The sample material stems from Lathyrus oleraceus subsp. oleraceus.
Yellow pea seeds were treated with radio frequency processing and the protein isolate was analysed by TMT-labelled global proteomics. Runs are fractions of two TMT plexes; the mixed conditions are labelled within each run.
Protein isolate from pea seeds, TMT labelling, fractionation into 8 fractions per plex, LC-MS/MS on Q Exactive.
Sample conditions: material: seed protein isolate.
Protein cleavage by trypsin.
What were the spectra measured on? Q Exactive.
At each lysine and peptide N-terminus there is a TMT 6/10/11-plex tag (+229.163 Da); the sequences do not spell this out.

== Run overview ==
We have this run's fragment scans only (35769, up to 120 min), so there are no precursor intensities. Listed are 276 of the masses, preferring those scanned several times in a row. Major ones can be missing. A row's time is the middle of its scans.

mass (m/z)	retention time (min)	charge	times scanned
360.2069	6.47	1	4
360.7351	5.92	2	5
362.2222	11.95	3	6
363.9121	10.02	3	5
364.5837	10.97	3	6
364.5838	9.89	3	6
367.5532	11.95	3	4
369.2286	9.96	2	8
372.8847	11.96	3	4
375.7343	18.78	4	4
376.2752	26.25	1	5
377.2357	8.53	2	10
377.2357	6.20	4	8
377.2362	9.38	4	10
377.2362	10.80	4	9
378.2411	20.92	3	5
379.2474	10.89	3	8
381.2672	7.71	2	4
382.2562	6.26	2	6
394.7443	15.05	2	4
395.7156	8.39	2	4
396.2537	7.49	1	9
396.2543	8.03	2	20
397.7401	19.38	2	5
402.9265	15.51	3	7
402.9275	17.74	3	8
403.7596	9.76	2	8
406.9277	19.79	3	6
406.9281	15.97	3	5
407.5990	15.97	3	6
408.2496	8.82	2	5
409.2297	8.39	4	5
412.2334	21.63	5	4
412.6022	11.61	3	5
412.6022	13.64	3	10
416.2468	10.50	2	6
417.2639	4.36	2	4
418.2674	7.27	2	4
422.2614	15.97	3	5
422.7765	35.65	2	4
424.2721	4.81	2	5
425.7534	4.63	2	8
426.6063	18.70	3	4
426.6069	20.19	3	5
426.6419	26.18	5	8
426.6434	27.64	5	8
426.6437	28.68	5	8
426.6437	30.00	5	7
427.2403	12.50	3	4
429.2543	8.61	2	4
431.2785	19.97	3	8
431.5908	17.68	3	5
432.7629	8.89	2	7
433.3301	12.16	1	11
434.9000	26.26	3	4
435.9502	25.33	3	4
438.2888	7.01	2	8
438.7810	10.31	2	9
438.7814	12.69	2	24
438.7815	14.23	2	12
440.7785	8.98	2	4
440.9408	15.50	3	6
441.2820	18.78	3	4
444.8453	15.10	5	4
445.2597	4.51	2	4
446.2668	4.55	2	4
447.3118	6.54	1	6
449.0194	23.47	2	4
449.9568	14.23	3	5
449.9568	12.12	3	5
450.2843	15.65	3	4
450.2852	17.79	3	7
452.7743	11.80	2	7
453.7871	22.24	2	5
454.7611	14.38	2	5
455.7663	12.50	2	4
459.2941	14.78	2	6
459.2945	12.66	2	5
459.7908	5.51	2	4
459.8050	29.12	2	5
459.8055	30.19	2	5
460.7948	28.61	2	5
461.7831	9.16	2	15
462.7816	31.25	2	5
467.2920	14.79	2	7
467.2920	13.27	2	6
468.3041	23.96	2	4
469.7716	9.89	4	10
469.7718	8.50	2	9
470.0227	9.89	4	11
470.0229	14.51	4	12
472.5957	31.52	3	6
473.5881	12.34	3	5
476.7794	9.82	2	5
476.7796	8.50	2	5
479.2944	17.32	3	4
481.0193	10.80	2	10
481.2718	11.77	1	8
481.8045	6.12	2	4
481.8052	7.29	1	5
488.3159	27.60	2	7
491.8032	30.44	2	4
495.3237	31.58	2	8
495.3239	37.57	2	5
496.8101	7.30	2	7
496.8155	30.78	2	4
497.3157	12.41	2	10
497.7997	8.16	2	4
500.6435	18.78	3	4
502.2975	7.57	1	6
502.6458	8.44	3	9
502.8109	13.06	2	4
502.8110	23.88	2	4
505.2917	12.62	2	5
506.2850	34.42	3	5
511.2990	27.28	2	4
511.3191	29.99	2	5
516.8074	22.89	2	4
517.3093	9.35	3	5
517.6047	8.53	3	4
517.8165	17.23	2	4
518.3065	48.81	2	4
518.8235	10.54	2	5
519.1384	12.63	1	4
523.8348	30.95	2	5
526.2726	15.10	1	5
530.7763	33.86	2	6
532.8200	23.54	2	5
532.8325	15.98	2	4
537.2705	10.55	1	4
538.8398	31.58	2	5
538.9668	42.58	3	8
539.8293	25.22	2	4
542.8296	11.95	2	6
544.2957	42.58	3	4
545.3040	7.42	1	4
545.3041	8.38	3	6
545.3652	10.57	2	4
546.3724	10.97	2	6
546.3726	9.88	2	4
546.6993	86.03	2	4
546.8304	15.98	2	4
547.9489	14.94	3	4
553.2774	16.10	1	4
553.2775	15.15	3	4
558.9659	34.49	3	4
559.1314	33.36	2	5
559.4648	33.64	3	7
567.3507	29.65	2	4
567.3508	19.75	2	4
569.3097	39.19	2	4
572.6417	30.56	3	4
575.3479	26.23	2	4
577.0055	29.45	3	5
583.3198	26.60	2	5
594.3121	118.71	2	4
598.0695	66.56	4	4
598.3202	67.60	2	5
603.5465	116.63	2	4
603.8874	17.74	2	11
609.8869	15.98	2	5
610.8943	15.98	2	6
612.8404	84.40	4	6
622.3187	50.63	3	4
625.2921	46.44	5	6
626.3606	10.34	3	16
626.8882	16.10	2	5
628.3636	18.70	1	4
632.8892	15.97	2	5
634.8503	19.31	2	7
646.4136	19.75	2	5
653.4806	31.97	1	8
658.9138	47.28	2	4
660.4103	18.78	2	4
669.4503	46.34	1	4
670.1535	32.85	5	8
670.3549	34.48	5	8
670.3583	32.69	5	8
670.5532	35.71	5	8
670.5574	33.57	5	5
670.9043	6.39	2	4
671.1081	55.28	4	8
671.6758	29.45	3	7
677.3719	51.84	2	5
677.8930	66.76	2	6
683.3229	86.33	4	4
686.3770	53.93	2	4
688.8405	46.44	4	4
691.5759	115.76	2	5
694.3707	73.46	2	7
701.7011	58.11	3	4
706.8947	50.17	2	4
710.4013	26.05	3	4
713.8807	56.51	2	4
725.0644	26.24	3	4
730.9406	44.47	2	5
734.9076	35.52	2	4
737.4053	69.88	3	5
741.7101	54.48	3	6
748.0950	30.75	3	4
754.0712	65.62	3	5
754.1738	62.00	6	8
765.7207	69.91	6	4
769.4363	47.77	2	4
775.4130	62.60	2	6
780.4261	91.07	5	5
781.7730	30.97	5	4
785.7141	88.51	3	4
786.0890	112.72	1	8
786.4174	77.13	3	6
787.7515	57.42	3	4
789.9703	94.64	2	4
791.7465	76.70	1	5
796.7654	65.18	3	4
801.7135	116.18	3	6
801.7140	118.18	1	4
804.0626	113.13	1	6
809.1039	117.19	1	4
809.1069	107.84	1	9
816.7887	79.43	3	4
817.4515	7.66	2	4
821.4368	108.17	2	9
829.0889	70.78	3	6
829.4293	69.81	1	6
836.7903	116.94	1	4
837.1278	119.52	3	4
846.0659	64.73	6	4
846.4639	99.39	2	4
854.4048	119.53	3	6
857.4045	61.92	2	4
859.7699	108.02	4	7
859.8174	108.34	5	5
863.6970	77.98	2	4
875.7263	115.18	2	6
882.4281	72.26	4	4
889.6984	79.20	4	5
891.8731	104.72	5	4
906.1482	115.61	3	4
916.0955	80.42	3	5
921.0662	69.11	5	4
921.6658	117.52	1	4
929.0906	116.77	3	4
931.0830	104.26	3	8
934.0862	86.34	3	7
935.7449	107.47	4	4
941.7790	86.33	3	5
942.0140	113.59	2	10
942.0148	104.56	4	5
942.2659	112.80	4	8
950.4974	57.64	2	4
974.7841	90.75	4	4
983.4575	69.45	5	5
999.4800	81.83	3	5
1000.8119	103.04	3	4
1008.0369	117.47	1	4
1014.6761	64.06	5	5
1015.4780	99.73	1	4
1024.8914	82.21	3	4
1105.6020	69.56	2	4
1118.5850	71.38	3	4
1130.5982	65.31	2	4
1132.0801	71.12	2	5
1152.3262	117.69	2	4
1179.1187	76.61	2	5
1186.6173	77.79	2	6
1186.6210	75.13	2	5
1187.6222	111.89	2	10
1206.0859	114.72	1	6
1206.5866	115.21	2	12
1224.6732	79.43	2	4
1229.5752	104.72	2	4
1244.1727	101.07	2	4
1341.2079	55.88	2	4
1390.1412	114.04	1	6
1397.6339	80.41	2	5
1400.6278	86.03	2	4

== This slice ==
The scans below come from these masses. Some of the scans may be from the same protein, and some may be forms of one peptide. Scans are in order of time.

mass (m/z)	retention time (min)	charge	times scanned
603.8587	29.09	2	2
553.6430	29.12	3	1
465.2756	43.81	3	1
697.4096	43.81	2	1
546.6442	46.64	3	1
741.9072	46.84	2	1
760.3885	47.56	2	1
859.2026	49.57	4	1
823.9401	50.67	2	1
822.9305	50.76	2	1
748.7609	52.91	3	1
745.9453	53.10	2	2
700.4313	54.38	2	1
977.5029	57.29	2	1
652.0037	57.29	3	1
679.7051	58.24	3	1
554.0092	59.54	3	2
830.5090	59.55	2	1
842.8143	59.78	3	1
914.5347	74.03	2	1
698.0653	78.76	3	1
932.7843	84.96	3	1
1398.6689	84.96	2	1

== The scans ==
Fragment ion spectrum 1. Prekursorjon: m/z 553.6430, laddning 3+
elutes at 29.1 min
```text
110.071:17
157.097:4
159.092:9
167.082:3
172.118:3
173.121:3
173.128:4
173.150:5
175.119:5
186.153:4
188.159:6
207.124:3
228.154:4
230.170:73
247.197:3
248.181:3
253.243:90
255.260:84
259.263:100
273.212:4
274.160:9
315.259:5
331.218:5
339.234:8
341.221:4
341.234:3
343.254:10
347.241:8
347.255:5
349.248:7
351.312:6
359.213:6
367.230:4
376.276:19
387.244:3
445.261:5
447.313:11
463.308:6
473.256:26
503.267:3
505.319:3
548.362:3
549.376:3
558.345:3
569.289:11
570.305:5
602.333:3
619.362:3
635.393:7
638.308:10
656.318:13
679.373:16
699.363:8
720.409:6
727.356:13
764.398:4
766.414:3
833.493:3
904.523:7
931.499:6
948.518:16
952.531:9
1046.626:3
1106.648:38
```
Fragment ions:
y1: 376.276
y2: 447.313
y3: 548.362
y4: 635.393
b1: 367.230
b3: 569.289
b4: 656.318
b5: 727.356
b4-H2O: 638.308
a1: 339.234
a5: 699.363
H immonium: 110.071
intact tag: 230.170
Top hit: HSDSAPSLSTAK
Estimated confidence: 90%

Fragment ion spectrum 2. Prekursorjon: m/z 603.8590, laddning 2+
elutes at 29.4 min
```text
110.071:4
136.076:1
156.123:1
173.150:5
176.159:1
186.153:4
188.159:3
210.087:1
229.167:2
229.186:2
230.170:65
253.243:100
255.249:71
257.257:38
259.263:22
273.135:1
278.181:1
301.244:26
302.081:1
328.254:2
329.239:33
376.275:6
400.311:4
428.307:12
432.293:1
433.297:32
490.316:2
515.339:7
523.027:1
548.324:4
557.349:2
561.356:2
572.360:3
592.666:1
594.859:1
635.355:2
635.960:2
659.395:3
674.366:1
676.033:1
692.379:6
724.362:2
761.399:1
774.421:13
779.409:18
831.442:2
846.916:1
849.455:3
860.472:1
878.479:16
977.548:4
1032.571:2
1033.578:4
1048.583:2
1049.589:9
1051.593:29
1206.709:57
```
Fragment ions:
y1: 376.275
y2: 433.297
y3: 548.324
y4: 635.355
y5: 692.379
y6: 779.409
y7: 878.479
b1: 329.239
b2: 428.307
b3: 515.339
b4: 572.360
b5: 659.395
b6: 774.421
b7: 831.442
y5-H2O: 674.366
y6-H2O: 761.399
y7-H2O: 860.472
a1: 301.244
a2: 400.311
precursor: 1206.709
intact tag: 230.170
Top hit: VVSGSDGK
Estimated confidence: 99%

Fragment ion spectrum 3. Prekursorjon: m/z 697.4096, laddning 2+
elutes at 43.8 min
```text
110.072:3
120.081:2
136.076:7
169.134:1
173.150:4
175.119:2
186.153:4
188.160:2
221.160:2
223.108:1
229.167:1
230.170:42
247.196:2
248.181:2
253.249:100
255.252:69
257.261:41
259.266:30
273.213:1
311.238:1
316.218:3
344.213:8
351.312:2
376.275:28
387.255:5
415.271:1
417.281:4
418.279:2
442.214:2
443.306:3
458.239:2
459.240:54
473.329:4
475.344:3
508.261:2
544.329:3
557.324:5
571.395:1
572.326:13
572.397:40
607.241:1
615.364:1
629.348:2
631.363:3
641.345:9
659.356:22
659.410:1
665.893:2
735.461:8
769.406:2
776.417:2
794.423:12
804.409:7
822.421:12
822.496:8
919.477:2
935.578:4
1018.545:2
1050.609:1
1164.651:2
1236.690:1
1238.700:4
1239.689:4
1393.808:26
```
Fragment ions:
y1: 376.275
y2: 475.344
y3: 572.397
y4: 735.461
y5: 822.496
y6: 935.578
y7: 1050.609
b1: 344.213
b2: 459.240
b3: 572.326
b4: 659.356
b5: 822.421
b6: 919.477
b7: 1018.545
b2-NH3: 442.214
b4-H2O: 641.345
b5-H2O: 804.409
a1: 316.218
a3: 544.329
a4: 631.363
a5: 794.423
precursor: 1393.808
Y immonium: 136.076
intact tag: 230.170
Top hit: NDISYPVK
Estimated confidence: 99%

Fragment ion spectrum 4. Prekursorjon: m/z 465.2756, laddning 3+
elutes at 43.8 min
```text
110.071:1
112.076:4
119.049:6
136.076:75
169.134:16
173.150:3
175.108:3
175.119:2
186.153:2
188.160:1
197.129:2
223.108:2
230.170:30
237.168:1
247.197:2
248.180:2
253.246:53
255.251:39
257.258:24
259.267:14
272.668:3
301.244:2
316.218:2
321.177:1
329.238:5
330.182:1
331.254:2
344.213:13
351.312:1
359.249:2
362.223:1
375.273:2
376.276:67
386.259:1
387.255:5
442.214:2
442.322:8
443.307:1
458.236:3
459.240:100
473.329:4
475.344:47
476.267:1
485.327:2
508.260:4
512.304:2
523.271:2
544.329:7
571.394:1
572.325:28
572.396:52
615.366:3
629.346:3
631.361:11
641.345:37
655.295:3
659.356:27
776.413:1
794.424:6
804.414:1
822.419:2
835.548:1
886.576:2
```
Same neutral mass as scan 3, at another charge and at about the same time. The peaks in common include scan 3's b1, b2, b3, b4, b5, y1, y2 and y3.
Fragment ions:
y1: 376.276
y2: 475.344
y3: 572.396
b1: 344.213
b2: 459.240
b3: 572.325
b4: 659.356
b5: 822.419
y1-NH3: 359.249
b2-NH3: 442.214
b4-H2O: 641.345
b5-H2O: 804.414
a1: 316.218
a3: 544.329
a4: 631.361
a5: 794.424
int. PV-CO: 169.134
int. PV: 197.129
Y immonium: 136.076
intact tag: 230.170
Top hit: NDISYPVK
Estimated confidence: 99%

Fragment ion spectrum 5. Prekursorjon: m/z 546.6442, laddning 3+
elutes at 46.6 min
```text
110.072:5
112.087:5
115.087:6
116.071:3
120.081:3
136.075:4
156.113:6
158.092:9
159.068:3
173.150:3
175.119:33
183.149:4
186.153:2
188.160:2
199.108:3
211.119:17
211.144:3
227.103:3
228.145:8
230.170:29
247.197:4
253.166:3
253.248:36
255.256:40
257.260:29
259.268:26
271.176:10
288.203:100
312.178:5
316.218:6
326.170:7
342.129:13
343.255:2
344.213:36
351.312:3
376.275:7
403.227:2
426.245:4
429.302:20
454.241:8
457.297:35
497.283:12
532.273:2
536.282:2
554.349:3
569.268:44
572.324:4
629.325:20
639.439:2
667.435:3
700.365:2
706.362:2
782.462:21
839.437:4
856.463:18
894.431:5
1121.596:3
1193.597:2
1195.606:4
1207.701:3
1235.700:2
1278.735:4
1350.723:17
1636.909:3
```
Fragment ions:
y1: 175.119
y2: 288.203
y3: 403.227
y4: 532.273
y5: 629.325
y7: 856.463
b1: 344.213
b2: 457.297
b3: 554.349
b4: 667.435
b5: 782.462
b9: 1235.700
b10: 1350.723
y1-NH3: 158.092
y2-NH3: 271.176
y7-NH3: 839.437
a1: 316.218
a2: 429.302
a4: 639.439
a9: 1207.701
int. LP-CO: 183.149
int. PE-CO: 199.108
int. LP: 211.144
int. PE: 227.103
int. AR: 228.145
int. PLD: 326.170
int. PED: 342.129
int. ARPE: 454.241
R-NH3 immonium: 112.087
intact tag: 230.170
Top hit: NLPLDARPEDLR
Estimated confidence: 98%

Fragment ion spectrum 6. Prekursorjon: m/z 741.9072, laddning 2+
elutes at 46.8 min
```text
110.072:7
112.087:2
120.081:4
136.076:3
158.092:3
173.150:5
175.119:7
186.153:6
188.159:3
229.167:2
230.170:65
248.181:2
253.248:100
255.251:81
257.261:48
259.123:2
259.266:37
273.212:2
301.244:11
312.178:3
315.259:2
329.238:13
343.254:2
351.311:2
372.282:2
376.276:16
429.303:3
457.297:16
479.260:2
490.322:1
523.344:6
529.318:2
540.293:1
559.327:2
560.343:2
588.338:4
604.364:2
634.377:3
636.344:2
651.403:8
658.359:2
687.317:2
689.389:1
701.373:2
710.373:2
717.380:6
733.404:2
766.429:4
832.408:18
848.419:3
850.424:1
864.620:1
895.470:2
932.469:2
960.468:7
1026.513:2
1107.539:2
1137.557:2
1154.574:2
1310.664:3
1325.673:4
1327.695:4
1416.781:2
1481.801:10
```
Fragment ions:
y1: 376.276
y2: 523.344
y3: 651.403
y4: 766.429
y5: 895.470
y6: 1026.513
y7: 1154.574
b1: 329.238
b2: 457.297
b3: 588.338
b4: 717.380
b5: 832.408
b6: 960.468
b7: 1107.539
y3-NH3: 634.377
a1: 301.244
a2: 429.303
a3: 560.343
a4: 689.389
a6: 932.469
F immonium: 120.081
intact tag: 230.170
Top hit: VQMEDQFK
Estimated confidence: 99%

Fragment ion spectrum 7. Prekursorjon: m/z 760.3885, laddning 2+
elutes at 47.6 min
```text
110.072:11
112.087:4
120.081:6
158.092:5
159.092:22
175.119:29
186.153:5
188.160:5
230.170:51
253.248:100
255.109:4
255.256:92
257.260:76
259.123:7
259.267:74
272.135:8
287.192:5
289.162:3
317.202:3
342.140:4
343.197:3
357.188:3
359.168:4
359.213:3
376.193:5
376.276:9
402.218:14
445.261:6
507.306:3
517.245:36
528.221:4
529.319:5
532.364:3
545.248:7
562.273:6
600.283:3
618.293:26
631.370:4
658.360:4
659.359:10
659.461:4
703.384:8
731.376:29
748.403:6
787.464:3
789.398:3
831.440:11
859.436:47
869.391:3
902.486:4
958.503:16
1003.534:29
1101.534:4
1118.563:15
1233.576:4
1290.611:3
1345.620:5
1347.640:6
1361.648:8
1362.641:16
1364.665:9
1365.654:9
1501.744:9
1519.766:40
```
Fragment ions:
y1: 175.119
y2: 289.162
y3: 376.193
y4: 562.273
y6: 789.398
y7: 902.486
y8: 1003.534
y9: 1118.563
y10: 1233.576
b1: 287.192
b2: 402.218
b3: 517.245
b4: 618.293
b5: 731.376
b6: 859.436
b7: 958.503
y1-NH3: 158.092
y2-NH3: 272.135
y3-NH3: 359.168
y4-NH3: 545.248
y9-NH3: 1101.534
b4-H2O: 600.283
a5: 703.384
a6: 831.440
precursor: 1519.766
int. TLQ: 343.197
R-NH3 immonium: 112.087
W immonium: 159.092
intact tag: 230.170
Top hit: GDDTLQVWSNR
Estimated confidence: 99%

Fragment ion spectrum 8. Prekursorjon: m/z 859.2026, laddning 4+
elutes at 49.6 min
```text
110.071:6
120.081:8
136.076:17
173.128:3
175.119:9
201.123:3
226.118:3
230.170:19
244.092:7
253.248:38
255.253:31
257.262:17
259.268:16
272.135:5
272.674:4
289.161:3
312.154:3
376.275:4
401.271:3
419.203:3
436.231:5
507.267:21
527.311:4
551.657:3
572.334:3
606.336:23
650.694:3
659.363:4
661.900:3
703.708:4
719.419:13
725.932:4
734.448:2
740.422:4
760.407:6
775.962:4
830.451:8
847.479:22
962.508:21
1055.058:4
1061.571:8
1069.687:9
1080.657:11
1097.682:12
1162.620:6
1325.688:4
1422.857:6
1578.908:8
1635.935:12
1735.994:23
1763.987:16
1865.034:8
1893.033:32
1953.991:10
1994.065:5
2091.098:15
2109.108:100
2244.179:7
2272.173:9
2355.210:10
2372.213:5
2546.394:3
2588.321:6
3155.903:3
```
Fragment ions:
y1: 175.119
y2: 289.161
y3: 436.231
y4: 507.267
y5: 606.336
y6: 719.419
y7: 847.479
y8: 962.508
y9: 1061.571
y10: 1162.620
y11: 1325.688
b3: 572.334
b5: 740.422
b6: 1097.682
b8^2+: 661.900
b9^2+: 725.932
b10: 1578.908
b11: 1635.935
b12: 1763.987
b13: 1893.033
b14: 1994.065
b15: 2109.108
b15^2+: 1055.058
b15^3+: 703.708
b16: 2272.173
y2-NH3: 272.135
y3-NH3: 419.203
y7-NH3: 830.451
b6-NH3: 1080.657
b15-H2O: 2091.098
b17-H2O: 2355.210
a6: 1069.687
a12: 1735.994
a13: 1865.034
a16: 2244.179
int. TV-CO: 173.128
int. TV: 201.123
int. PQ: 226.118
int. DQ: 244.092
F immonium: 120.081
Y immonium: 136.076
intact tag: 230.170
Top hit: GREPAKPQQQGQETDYTVDQLVAFNR
Estimated confidence: 99%

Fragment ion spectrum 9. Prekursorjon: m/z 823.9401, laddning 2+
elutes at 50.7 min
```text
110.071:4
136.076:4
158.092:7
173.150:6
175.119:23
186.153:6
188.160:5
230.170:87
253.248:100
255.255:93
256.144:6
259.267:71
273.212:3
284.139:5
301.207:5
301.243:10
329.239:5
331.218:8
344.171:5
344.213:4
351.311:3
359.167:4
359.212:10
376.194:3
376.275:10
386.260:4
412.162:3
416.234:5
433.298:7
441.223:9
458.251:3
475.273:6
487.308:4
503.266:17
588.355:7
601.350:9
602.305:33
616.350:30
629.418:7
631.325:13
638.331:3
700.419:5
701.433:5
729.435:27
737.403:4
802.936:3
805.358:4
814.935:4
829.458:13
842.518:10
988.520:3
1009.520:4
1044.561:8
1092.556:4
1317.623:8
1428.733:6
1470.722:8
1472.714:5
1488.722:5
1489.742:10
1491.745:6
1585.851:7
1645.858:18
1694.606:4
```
Fragment ions:
y1: 175.119
y3: 458.251
y5: 602.305
y6^2+: 359.167
b1: 329.239
b2: 386.260
b3: 487.308
b4: 601.350
b5: 700.419
b6: 829.458
y1-NH3: 158.092
y2-NH3: 344.171
y3-NH3: 441.223
a1: 301.243
intact tag: 230.170
Top hit: VGTNVEVDGSPWR at M+2
Estimated confidence: 90%

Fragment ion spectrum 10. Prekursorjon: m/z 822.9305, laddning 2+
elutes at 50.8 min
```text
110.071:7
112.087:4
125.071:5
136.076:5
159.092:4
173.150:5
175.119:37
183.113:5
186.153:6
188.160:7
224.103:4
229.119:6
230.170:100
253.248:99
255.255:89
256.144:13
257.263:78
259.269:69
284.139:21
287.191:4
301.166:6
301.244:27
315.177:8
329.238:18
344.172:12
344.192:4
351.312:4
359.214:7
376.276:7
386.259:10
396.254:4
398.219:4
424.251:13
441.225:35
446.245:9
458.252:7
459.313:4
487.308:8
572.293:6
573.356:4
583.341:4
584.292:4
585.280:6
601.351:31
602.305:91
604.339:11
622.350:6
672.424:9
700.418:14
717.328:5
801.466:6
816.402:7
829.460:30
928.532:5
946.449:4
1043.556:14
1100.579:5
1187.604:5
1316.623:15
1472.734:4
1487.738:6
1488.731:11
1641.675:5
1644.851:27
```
Fragment ions:
y1: 175.119
y3: 458.252
y5: 602.305
y6: 717.328
y7: 816.402
y12: 1316.623
b1: 329.238
b2: 386.259
b3: 487.308
b4: 601.351
b5: 700.418
b6: 829.460
b7: 928.532
b8: 1043.556
b9: 1100.579
b10: 1187.604
y2-NH3: 344.172
y3-NH3: 441.225
y5-H2O: 584.292
y5-NH3: 585.280
b4-H2O: 583.341
a1: 301.244
a3: 459.313
a4: 573.356
a5: 672.424
a6: 801.466
precursor: 1644.851
R-NH3 immonium: 112.087
W immonium: 159.092
intact tag: 230.170
Top hit: VGTNVEVDGSPWR
Estimated confidence: 99%

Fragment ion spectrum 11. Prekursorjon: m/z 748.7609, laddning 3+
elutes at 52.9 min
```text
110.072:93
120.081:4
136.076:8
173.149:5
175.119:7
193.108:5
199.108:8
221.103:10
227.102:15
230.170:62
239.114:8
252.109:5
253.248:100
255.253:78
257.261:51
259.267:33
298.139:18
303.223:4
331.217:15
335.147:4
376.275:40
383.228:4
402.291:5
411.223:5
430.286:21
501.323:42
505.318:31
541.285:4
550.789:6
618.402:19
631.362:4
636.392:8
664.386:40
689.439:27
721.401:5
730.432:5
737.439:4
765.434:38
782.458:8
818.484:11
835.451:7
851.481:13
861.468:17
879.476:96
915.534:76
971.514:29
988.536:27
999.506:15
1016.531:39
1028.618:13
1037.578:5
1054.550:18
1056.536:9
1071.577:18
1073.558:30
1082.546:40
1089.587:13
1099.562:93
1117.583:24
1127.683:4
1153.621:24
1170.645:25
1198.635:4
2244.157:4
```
Fragment ions:
y1: 376.275
y2: 505.318
y3: 618.402
y4: 689.439
y5: 818.484
y6: 915.534
y7: 1028.618
y8: 1127.683
b1: 331.217
b2: 430.286
b3: 501.323
b4: 664.386
b5: 765.434
b6: 879.476
b7: 1016.531
b8: 1117.583
b6-H2O: 861.468
b7-NH3: 999.506
b9-H2O: 1198.635
a1: 303.223
a2: 402.291
a4: 636.392
a5: 737.439
a6: 851.481
a7: 988.536
a8: 1089.587
int. PE-CO: 199.108
int. HT-H2O: 221.103
int. PE: 227.102
int. HT: 239.114
int. NH: 252.109
int. PEA: 298.139
int. LPEA: 411.223
H immonium: 110.072
Y immonium: 136.076
intact tag: 230.170
Top hit: TVAYTNHTVLPEALEK
Estimated confidence: 99%

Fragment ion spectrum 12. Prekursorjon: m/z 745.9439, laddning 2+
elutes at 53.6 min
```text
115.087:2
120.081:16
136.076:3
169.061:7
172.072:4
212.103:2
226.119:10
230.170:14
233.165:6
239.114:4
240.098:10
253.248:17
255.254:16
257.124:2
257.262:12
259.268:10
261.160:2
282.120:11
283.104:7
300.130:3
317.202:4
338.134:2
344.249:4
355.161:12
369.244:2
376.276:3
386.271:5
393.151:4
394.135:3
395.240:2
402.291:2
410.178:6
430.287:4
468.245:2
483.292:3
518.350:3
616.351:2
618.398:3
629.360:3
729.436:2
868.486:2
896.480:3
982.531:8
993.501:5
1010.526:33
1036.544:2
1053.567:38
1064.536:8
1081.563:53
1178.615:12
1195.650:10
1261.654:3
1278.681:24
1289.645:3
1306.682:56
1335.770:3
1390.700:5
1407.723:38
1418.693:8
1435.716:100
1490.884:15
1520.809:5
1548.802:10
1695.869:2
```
Fragment ions:
y1: 376.276
y3: 518.350
b2: 430.287
y4-NH3: 616.351
a2: 402.291
precursor: 1490.884
intact tag: 230.170
Top hit: LSSELVDAAK
Estimated confidence: 45%

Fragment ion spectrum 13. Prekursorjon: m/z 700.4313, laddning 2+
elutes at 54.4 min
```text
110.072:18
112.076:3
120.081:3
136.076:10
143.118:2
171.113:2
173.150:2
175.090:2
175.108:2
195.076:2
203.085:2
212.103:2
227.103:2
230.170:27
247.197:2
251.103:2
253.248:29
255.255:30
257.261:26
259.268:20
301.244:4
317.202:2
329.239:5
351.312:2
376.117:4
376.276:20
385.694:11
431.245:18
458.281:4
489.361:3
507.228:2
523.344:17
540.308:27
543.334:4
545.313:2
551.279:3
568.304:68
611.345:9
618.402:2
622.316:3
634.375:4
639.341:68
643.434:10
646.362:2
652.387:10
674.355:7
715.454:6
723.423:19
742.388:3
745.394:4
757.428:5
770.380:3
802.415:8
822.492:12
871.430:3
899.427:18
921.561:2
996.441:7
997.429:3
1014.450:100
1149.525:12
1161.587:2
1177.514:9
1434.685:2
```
Fragment ions:
y1: 376.276
y2: 489.361
y4: 643.434
b1: 329.239
b3: 543.334
b5: 757.428
a1: 301.244
intact tag: 230.170
Top hit: VVDVDPGLK
Estimated confidence: 60%
Probable second peptide in the scan: SNHAMEDYVVAEFK (3+), giving b2 431.245, y2 523.344, b3 568.304, b4 639.341, y3 652.387, y4 723.423, b5 770.380, y5 822.492, b6 899.427, y6 921.561, b7 1014.450, b8 1177.514

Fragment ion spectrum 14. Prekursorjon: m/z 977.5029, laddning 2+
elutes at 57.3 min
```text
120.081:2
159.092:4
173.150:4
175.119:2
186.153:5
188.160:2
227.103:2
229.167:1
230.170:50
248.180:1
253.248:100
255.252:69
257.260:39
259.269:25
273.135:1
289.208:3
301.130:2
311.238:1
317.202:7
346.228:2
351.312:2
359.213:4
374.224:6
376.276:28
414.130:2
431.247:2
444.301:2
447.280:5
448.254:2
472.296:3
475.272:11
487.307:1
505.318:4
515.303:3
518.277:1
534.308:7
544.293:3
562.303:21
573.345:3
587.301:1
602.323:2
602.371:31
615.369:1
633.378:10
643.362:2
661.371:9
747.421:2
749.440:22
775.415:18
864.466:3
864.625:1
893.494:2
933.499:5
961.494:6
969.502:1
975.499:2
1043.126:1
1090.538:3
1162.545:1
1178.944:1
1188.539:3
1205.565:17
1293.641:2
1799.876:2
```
Fragment ions:
y1: 376.276
y2: 505.318
y3: 602.371
y4: 749.440
y5: 864.466
y8: 1293.641
b1: 317.202
b2: 374.224
b3: 475.272
b4: 562.303
b5: 661.371
b6: 775.415
b7: 961.494
b8: 1090.538
b9: 1205.565
y2-H2O: 487.307
y6-H2O: 975.499
b4-H2O: 544.293
b5-H2O: 643.362
b9-NH3: 1188.539
a1: 289.208
a2: 346.228
a3: 447.280
a4: 534.308
a5: 633.378
a6: 747.421
a7: 933.499
F immonium: 120.081
W immonium: 159.092
intact tag: 230.170
Top hit: SGTSVNWEDFPEK
Estimated confidence: 99%

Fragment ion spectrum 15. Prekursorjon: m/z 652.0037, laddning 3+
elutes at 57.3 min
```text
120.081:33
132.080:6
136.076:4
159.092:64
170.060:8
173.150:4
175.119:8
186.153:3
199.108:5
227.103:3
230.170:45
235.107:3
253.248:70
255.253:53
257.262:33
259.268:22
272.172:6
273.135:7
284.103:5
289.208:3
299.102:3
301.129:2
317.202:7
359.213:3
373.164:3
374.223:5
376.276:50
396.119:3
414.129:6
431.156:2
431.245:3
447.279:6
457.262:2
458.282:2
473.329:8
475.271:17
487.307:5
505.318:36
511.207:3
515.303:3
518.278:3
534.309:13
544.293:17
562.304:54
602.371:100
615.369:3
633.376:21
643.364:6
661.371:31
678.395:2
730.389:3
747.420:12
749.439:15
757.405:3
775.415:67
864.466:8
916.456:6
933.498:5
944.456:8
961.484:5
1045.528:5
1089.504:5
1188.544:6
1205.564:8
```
The same neutral mass as scan 14, at another charge and at about the same time. The peaks in common include that scan's b5, b6, b9, y1, y2, y3, y4 and y5.
Fragment ions:
y1: 376.276
y2: 505.318
y3: 602.371
y4: 749.439
y5: 864.466
b1: 317.202
b2: 374.223
b3: 475.271
b4: 562.304
b5: 661.371
b6: 775.415
b9: 1205.564
y2-H2O: 487.307
b3-H2O: 457.262
b4-H2O: 544.293
b5-H2O: 643.364
b6-H2O: 757.405
b9-NH3: 1188.544
a1: 289.208
a3: 447.279
a4: 534.309
a5: 633.376
a6: 747.420
int. PE-CO: 199.108
int. PE: 227.103
int. NW-CO: 273.135
int. NW: 301.129
int. WED: 431.156
F immonium: 120.081
W immonium: 159.092
intact tag: 230.170
Top hit: SGTSVNWEDFPEK
Estimated confidence: 99%

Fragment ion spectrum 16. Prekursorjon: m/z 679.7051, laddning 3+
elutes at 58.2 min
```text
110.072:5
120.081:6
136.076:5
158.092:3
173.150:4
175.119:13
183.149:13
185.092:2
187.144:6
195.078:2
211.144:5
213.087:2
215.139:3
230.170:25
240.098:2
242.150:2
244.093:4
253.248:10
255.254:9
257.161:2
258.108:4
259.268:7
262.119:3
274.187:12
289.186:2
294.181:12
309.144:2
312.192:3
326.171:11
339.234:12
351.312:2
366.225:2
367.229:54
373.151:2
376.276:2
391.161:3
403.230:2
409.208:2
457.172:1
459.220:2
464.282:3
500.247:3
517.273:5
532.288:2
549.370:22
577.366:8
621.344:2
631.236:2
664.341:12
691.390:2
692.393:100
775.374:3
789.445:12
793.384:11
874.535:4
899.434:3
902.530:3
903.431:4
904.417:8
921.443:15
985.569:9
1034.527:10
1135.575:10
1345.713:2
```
Fragment ions:
y1: 175.119
y2: 274.187
y3: 403.230
y4: 517.273
y5: 664.341
y6: 793.384
y7: 921.443
y8: 1034.527
y9: 1135.575
y11: 1345.713
b1: 367.229
b2: 464.282
b3: 577.366
b3^2+: 289.186
b4: 692.393
b5: 789.445
b6: 902.530
y1-NH3: 158.092
y2-NH3: 257.161
y4-NH3: 500.247
y6-H2O: 775.374
y7-H2O: 903.431
y7-NH3: 904.417
b7-H2O: 985.569
a1: 339.234
a3: 549.370
a6: 874.535
int. PL-CO: 183.149
int. DP-CO: 185.092
int. LT-CO: 187.144
int. PL: 211.144
int. DP: 213.087
int. LT: 215.139
int. QE-H2O: 240.098
int. IQ: 242.150
int. NE: 244.093
int. QE: 258.108
int. FN: 262.119
int. PLT-H2O: 294.181
int. PLT: 312.192
int. PLD: 326.171
int. EFN-H2O: 373.151
int. EFN: 391.161
H immonium: 110.072
F immonium: 120.081
intact tag: 230.170
Top hit: HPLDPLTIQEFNEVR
Estimated confidence: 99%

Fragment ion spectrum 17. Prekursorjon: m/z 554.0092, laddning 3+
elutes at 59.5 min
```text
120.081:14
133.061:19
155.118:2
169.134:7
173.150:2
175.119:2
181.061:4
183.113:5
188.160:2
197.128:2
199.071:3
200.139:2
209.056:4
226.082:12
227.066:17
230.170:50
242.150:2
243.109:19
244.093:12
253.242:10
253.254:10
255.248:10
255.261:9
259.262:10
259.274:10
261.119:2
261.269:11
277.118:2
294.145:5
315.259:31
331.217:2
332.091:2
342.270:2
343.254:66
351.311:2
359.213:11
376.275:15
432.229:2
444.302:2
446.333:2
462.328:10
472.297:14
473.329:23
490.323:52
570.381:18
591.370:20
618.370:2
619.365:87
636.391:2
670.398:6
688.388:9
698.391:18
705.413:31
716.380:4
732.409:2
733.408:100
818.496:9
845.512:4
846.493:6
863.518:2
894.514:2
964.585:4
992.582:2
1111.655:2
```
Fragment ions:
y1: 376.275
y2: 473.329
y3: 570.381
b1: 359.213
b2: 472.297
b4: 698.391
b6: 894.514
a1: 331.217
a2: 444.302
a4: 670.398
intact tag: 230.170
Top hit: ELPEPVPVPPK
Estimated confidence: 90%

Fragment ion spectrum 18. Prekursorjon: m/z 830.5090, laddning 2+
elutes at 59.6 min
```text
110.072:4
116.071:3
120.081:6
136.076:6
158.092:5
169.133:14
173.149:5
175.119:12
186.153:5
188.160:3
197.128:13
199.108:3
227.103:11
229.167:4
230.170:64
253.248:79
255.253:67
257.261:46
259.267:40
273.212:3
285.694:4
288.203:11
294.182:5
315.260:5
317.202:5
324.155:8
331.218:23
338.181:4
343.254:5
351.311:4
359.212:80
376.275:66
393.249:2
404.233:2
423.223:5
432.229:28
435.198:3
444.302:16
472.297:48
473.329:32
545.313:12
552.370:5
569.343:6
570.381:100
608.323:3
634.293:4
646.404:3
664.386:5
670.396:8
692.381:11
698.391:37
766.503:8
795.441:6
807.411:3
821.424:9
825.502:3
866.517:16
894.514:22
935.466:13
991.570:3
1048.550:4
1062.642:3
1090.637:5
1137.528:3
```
Same neutral mass as scan 17, at another charge and at about the same time. The peaks in common include that scan's b1, b2, b4, b6, y1, y2 and y3.
Fragment ions:
y1: 376.275
y2: 473.329
y3: 570.381
y5: 766.503
b1: 359.212
b2: 472.297
b4: 698.391
b5: 795.441
b6: 894.514
b7: 991.570
b8: 1090.637
y3-H2O: 552.370
a1: 331.218
a2: 444.302
a4: 670.396
a6: 866.517
a8: 1062.642
int. PV-CO: 169.133
int. PV: 197.128
int. PE-CO: 199.108
int. PE: 227.103
int. PVP: 294.182
int. PEP: 324.155
int. PVPV: 393.249
int. PEPV: 423.223
intact tag: 230.170
Top hit: ELPEPVPVPPK
Estimated confidence: 99%

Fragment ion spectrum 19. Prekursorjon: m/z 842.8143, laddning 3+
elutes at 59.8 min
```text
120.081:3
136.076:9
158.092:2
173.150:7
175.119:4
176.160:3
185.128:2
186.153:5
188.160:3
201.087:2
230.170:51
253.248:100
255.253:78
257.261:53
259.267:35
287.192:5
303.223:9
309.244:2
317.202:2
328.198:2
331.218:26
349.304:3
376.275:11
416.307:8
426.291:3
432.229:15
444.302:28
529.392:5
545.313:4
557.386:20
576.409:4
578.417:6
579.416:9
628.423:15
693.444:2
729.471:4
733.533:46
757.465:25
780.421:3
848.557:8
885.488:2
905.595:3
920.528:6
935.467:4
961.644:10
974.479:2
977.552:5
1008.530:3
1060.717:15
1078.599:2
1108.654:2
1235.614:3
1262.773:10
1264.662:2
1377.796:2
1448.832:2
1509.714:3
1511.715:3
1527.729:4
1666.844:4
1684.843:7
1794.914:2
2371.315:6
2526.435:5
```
Fragment ions:
y1: 376.275
y2: 733.533
y3: 848.557
y4: 961.644
y5: 1060.717
y7: 1262.773
y8: 1377.796
y9: 1448.832
y12^2+: 885.488
b1: 331.218
b2: 444.302
b3: 557.386
b4: 628.423
b5: 757.465
b6: 920.528
b7: 977.552
b8: 1078.599
b10: 1264.662
b2-H2O: 426.291
a1: 303.223
a2: 416.307
a3: 529.392
a5: 729.471
precursor: 2526.435
Y immonium: 136.076
intact tag: 230.170
Top hit: TIIAEYGTADSDVLDKK
Estimated confidence: 99%

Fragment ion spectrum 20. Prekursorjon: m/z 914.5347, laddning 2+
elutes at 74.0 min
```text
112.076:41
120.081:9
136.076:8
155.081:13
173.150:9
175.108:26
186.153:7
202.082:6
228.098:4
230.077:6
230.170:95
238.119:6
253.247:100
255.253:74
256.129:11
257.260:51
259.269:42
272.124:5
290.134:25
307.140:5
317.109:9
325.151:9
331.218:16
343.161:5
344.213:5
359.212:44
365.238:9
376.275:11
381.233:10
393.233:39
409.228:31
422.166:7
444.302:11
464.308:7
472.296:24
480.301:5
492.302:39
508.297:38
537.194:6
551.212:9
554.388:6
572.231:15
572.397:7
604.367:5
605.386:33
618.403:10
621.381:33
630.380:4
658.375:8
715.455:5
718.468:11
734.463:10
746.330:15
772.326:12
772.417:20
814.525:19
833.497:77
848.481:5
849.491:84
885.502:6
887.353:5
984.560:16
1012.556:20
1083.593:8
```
Fragment ions:
y3: 618.403
y5: 814.525
b1: 359.212
b2: 472.296
b3: 658.375
b4: 772.417
b5: 885.502
a1: 331.218
a2: 444.302
a3: 630.380
intact tag: 230.170
Top hit: EIWNIEPVKLE
Estimated confidence: 90%

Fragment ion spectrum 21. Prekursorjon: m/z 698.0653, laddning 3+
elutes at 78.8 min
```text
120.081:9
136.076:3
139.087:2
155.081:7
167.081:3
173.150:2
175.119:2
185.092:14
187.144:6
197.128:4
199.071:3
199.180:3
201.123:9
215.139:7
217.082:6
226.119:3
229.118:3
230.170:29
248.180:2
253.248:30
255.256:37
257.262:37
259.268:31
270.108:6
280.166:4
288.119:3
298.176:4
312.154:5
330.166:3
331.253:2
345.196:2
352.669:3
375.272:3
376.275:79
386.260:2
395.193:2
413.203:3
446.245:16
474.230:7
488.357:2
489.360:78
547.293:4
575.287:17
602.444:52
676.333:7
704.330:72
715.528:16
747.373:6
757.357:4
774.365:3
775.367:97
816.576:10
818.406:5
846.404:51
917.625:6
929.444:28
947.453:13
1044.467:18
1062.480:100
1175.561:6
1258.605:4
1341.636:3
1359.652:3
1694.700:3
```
Fragment ions:
y1: 376.275
y2: 489.360
y3: 602.444
y4: 715.528
y5: 816.576
y6: 917.625
b2: 446.245
b3: 575.287
b4: 704.330
b5: 775.367
b6: 846.404
b7: 947.453
b8: 1062.480
b9: 1175.561
b5-H2O: 757.357
b7-H2O: 929.444
b8-H2O: 1044.467
b10-H2O: 1258.605
b11-H2O: 1359.652
a3: 547.293
a4: 676.333
a5: 747.373
a6: 818.406
int. LT-CO: 187.144
int. LT-H2O: 197.128
int. TD-H2O: 199.071
int. DL-CO: 201.123
int. LT: 215.139
int. TD: 217.082
int. DL: 229.118
int. ATD-H2O: 270.108
int. ATD: 288.119
int. TDL-H2O: 312.154
int. TDL: 330.166
intact tag: 230.170
Top hit: TDEEAATDLTTLLIK
Estimated confidence: 99%

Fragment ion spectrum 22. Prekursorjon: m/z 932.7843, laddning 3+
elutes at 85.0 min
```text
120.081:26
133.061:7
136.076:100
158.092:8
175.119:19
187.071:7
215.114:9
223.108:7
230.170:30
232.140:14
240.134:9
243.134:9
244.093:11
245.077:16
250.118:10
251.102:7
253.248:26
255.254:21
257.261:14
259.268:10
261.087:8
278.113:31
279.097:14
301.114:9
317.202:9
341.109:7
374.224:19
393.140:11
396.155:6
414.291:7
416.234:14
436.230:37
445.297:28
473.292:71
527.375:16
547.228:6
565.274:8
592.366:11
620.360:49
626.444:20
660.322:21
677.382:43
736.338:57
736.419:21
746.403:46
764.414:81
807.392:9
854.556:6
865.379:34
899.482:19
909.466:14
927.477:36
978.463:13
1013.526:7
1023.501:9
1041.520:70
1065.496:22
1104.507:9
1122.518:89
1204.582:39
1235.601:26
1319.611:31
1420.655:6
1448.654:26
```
Fragment ions:
y1: 175.119
y2: 232.140
y4: 436.230
y5: 565.274
y7: 736.338
y8: 865.379
y9: 978.463
y10: 1065.496
y11: 1122.518
y12: 1235.601
b1: 317.202
b2: 374.224
b3: 473.292
b4: 620.360
b5: 677.382
b6: 764.414
b7: 927.477
b8: 1041.520
b9: 1204.582
b10: 1319.611
b11: 1448.654
y1-NH3: 158.092
y2-NH3: 215.114
y11-H2O: 1104.507
b6-H2O: 746.403
b7-H2O: 909.466
b8-H2O: 1023.501
a3: 445.297
a4: 592.366
a6: 736.419
a7: 899.482
a8: 1013.526
a11: 1420.655
int. EG: 187.071
int. SY-CO: 223.108
int. EL: 243.134
int. NE: 244.093
int. DE: 245.077
int. YN-CO: 250.118
int. SY: 251.102
int. YN: 278.113
int. YD: 279.097
int. EGN: 301.114
int. NYD: 393.140
F immonium: 120.081
Y immonium: 136.076
intact tag: 230.170
Top hit: SGVFGSYNYDELIGSLEGNEGFGR
Estimated confidence: 99%

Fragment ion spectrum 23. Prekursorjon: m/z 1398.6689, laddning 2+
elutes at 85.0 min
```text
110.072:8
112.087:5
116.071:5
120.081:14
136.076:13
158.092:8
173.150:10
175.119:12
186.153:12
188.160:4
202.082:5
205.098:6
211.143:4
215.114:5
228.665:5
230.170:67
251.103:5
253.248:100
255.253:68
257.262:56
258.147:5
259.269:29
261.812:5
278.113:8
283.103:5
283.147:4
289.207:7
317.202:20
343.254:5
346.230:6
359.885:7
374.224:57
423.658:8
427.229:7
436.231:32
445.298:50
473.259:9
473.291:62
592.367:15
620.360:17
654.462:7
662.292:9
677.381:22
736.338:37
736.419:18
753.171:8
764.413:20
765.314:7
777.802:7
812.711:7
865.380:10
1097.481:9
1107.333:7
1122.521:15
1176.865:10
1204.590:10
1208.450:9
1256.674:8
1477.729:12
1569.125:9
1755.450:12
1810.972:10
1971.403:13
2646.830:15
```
Same neutral mass as scan 22, in a different charge state and at about the same time. Shared peaks include scan 22's b5, b6, b9, y1, y4, y7, y8 and y11.
Fragment ions:
y1: 175.119
y4: 436.231
y7: 736.338
y8: 865.380
y11: 1122.521
y14: 1477.729
b1: 317.202
b2: 374.224
b3: 473.291
b4: 620.360
b5: 677.381
b6: 764.413
b9: 1204.590
y1-NH3: 158.092
y2-NH3: 215.114
y6-NH3: 662.292
a1: 289.207
a2: 346.230
a3: 445.298
a4: 592.367
a6: 736.419
int. FG: 205.098
int. SY: 251.103
int. YN: 278.113
R-NH3 immonium: 112.087
F immonium: 120.081
Y immonium: 136.076
intact tag: 230.170
Top hit: SGVFGSYNYDELIGSLEGNEGFGR
Estimated confidence: 99%

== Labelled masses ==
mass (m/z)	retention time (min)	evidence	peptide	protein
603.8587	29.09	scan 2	VVSGSDGK	Alpha-1,4 glucan phosphorylase (A0A9D5BFS4)
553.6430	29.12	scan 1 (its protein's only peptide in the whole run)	HSDSAPSLSTAK	IST1-like protein (A0A9D5GWV3) (rests on one peptide)
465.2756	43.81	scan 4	NDISYPVK	Alpha-1,4 glucan phosphorylase (A0A9D5BFS4)
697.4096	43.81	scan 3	NDISYPVK	Alpha-1,4 glucan phosphorylase (A0A9D5BFS4)
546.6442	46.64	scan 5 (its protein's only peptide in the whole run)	NLPLDARPEDLR	Serine/arginine-rich SC35-like splicing factor scl28 (A0A9D4XAI9) (rests on one peptide)
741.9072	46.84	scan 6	VQMEDQFK	Eukaryotic translation initiation factor 3 subunit K (A0A9D4XAY7)
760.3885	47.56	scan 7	GDDTLQVWSNR	Amine oxidase (A0A9D4WPS3)
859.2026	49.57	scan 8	GREPAKPQQQGQETDYTVDQLVAFNR	Eukaryotic translation initiation factor 3 subunit K (A0A9D4XAY7)
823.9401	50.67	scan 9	VGTNVEVDGSPWR at M+2	Translation elongation factor P/YeiP central domain-containing protein (A0A9D4Y1D4)
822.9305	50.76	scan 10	VGTNVEVDGSPWR	Translation elongation factor P/YeiP central domain-containing protein (A0A9D4Y1D4)
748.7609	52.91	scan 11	TVAYTNHTVLPEALEK	Alpha-1,4 glucan phosphorylase (A0A9D5BFS4)
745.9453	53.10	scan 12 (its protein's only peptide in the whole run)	LSSELVDAAK (only a guess)	rps7, if the peptide is right (rests on one peptide)
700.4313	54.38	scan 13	VVDVDPGLK (uncertain)	Translation elongation factor P/YeiP central domain-containing protein (A0A9D4Y1D4), if the peptide is right
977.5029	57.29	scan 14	SGTSVNWEDFPEK	Alpha-1,4 glucan phosphorylase (A0A9D5BFS4)
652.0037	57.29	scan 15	SGTSVNWEDFPEK	Alpha-1,4 glucan phosphorylase (A0A9D5BFS4)
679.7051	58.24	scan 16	HPLDPLTIQEFNEVR	Amine oxidase (A0A9D4WPS3)
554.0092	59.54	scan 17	ELPEPVPVPPK	Alpha-1,4 glucan phosphorylase (A0A9D5BFS4)
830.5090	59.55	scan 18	ELPEPVPVPPK	Alpha-1,4 glucan phosphorylase (A0A9D5BFS4)
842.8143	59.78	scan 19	TIIAEYGTADSDVLDKK	Alpha-1,4 glucan phosphorylase (A0A9D5BFS4)
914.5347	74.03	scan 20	EIWNIEPVKLE	Alpha-1,4 glucan phosphorylase (A0A9D5BFS4)
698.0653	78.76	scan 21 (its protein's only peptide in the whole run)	TDEEAATDLTTLLIK	Carboxypeptidase (A0A9D4ZY98) (rests on one peptide)
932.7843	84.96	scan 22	SGVFGSYNYDELIGSLEGNEGFGR	Alpha-1,4 glucan phosphorylase (A0A9D5BFS4)
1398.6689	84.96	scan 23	SGVFGSYNYDELIGSLEGNEGFGR	Alpha-1,4 glucan phosphorylase (A0A9D5BFS4)

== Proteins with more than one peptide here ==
- Scans 2, 3, 4, 11, 14, 15, 17, 18, 19, 20, 22 and 23: 8 peptides of Alpha-1,4 glucan phosphorylase (KIW84_011729, A0A9D5BFS4). These scans cover residues 264-271, 276-283, 387-399, 438-453, 480-496, 583-593, 906-929 and 985-995 of its 995 residues.
- Scans 6 and 8: 2 peptides of Eukaryotic translation initiation factor 3 subunit K (KIW84_040699, A0A9D4XAY7). These scans cover residues 2-27 and 100-107 of its 234 residues.
- Scans 7 and 16: 2 peptides of Amine oxidase (KIW84_053182, A0A9D4WPS3). These scans cover residues 79-93 and 653-663 of its 732 residues.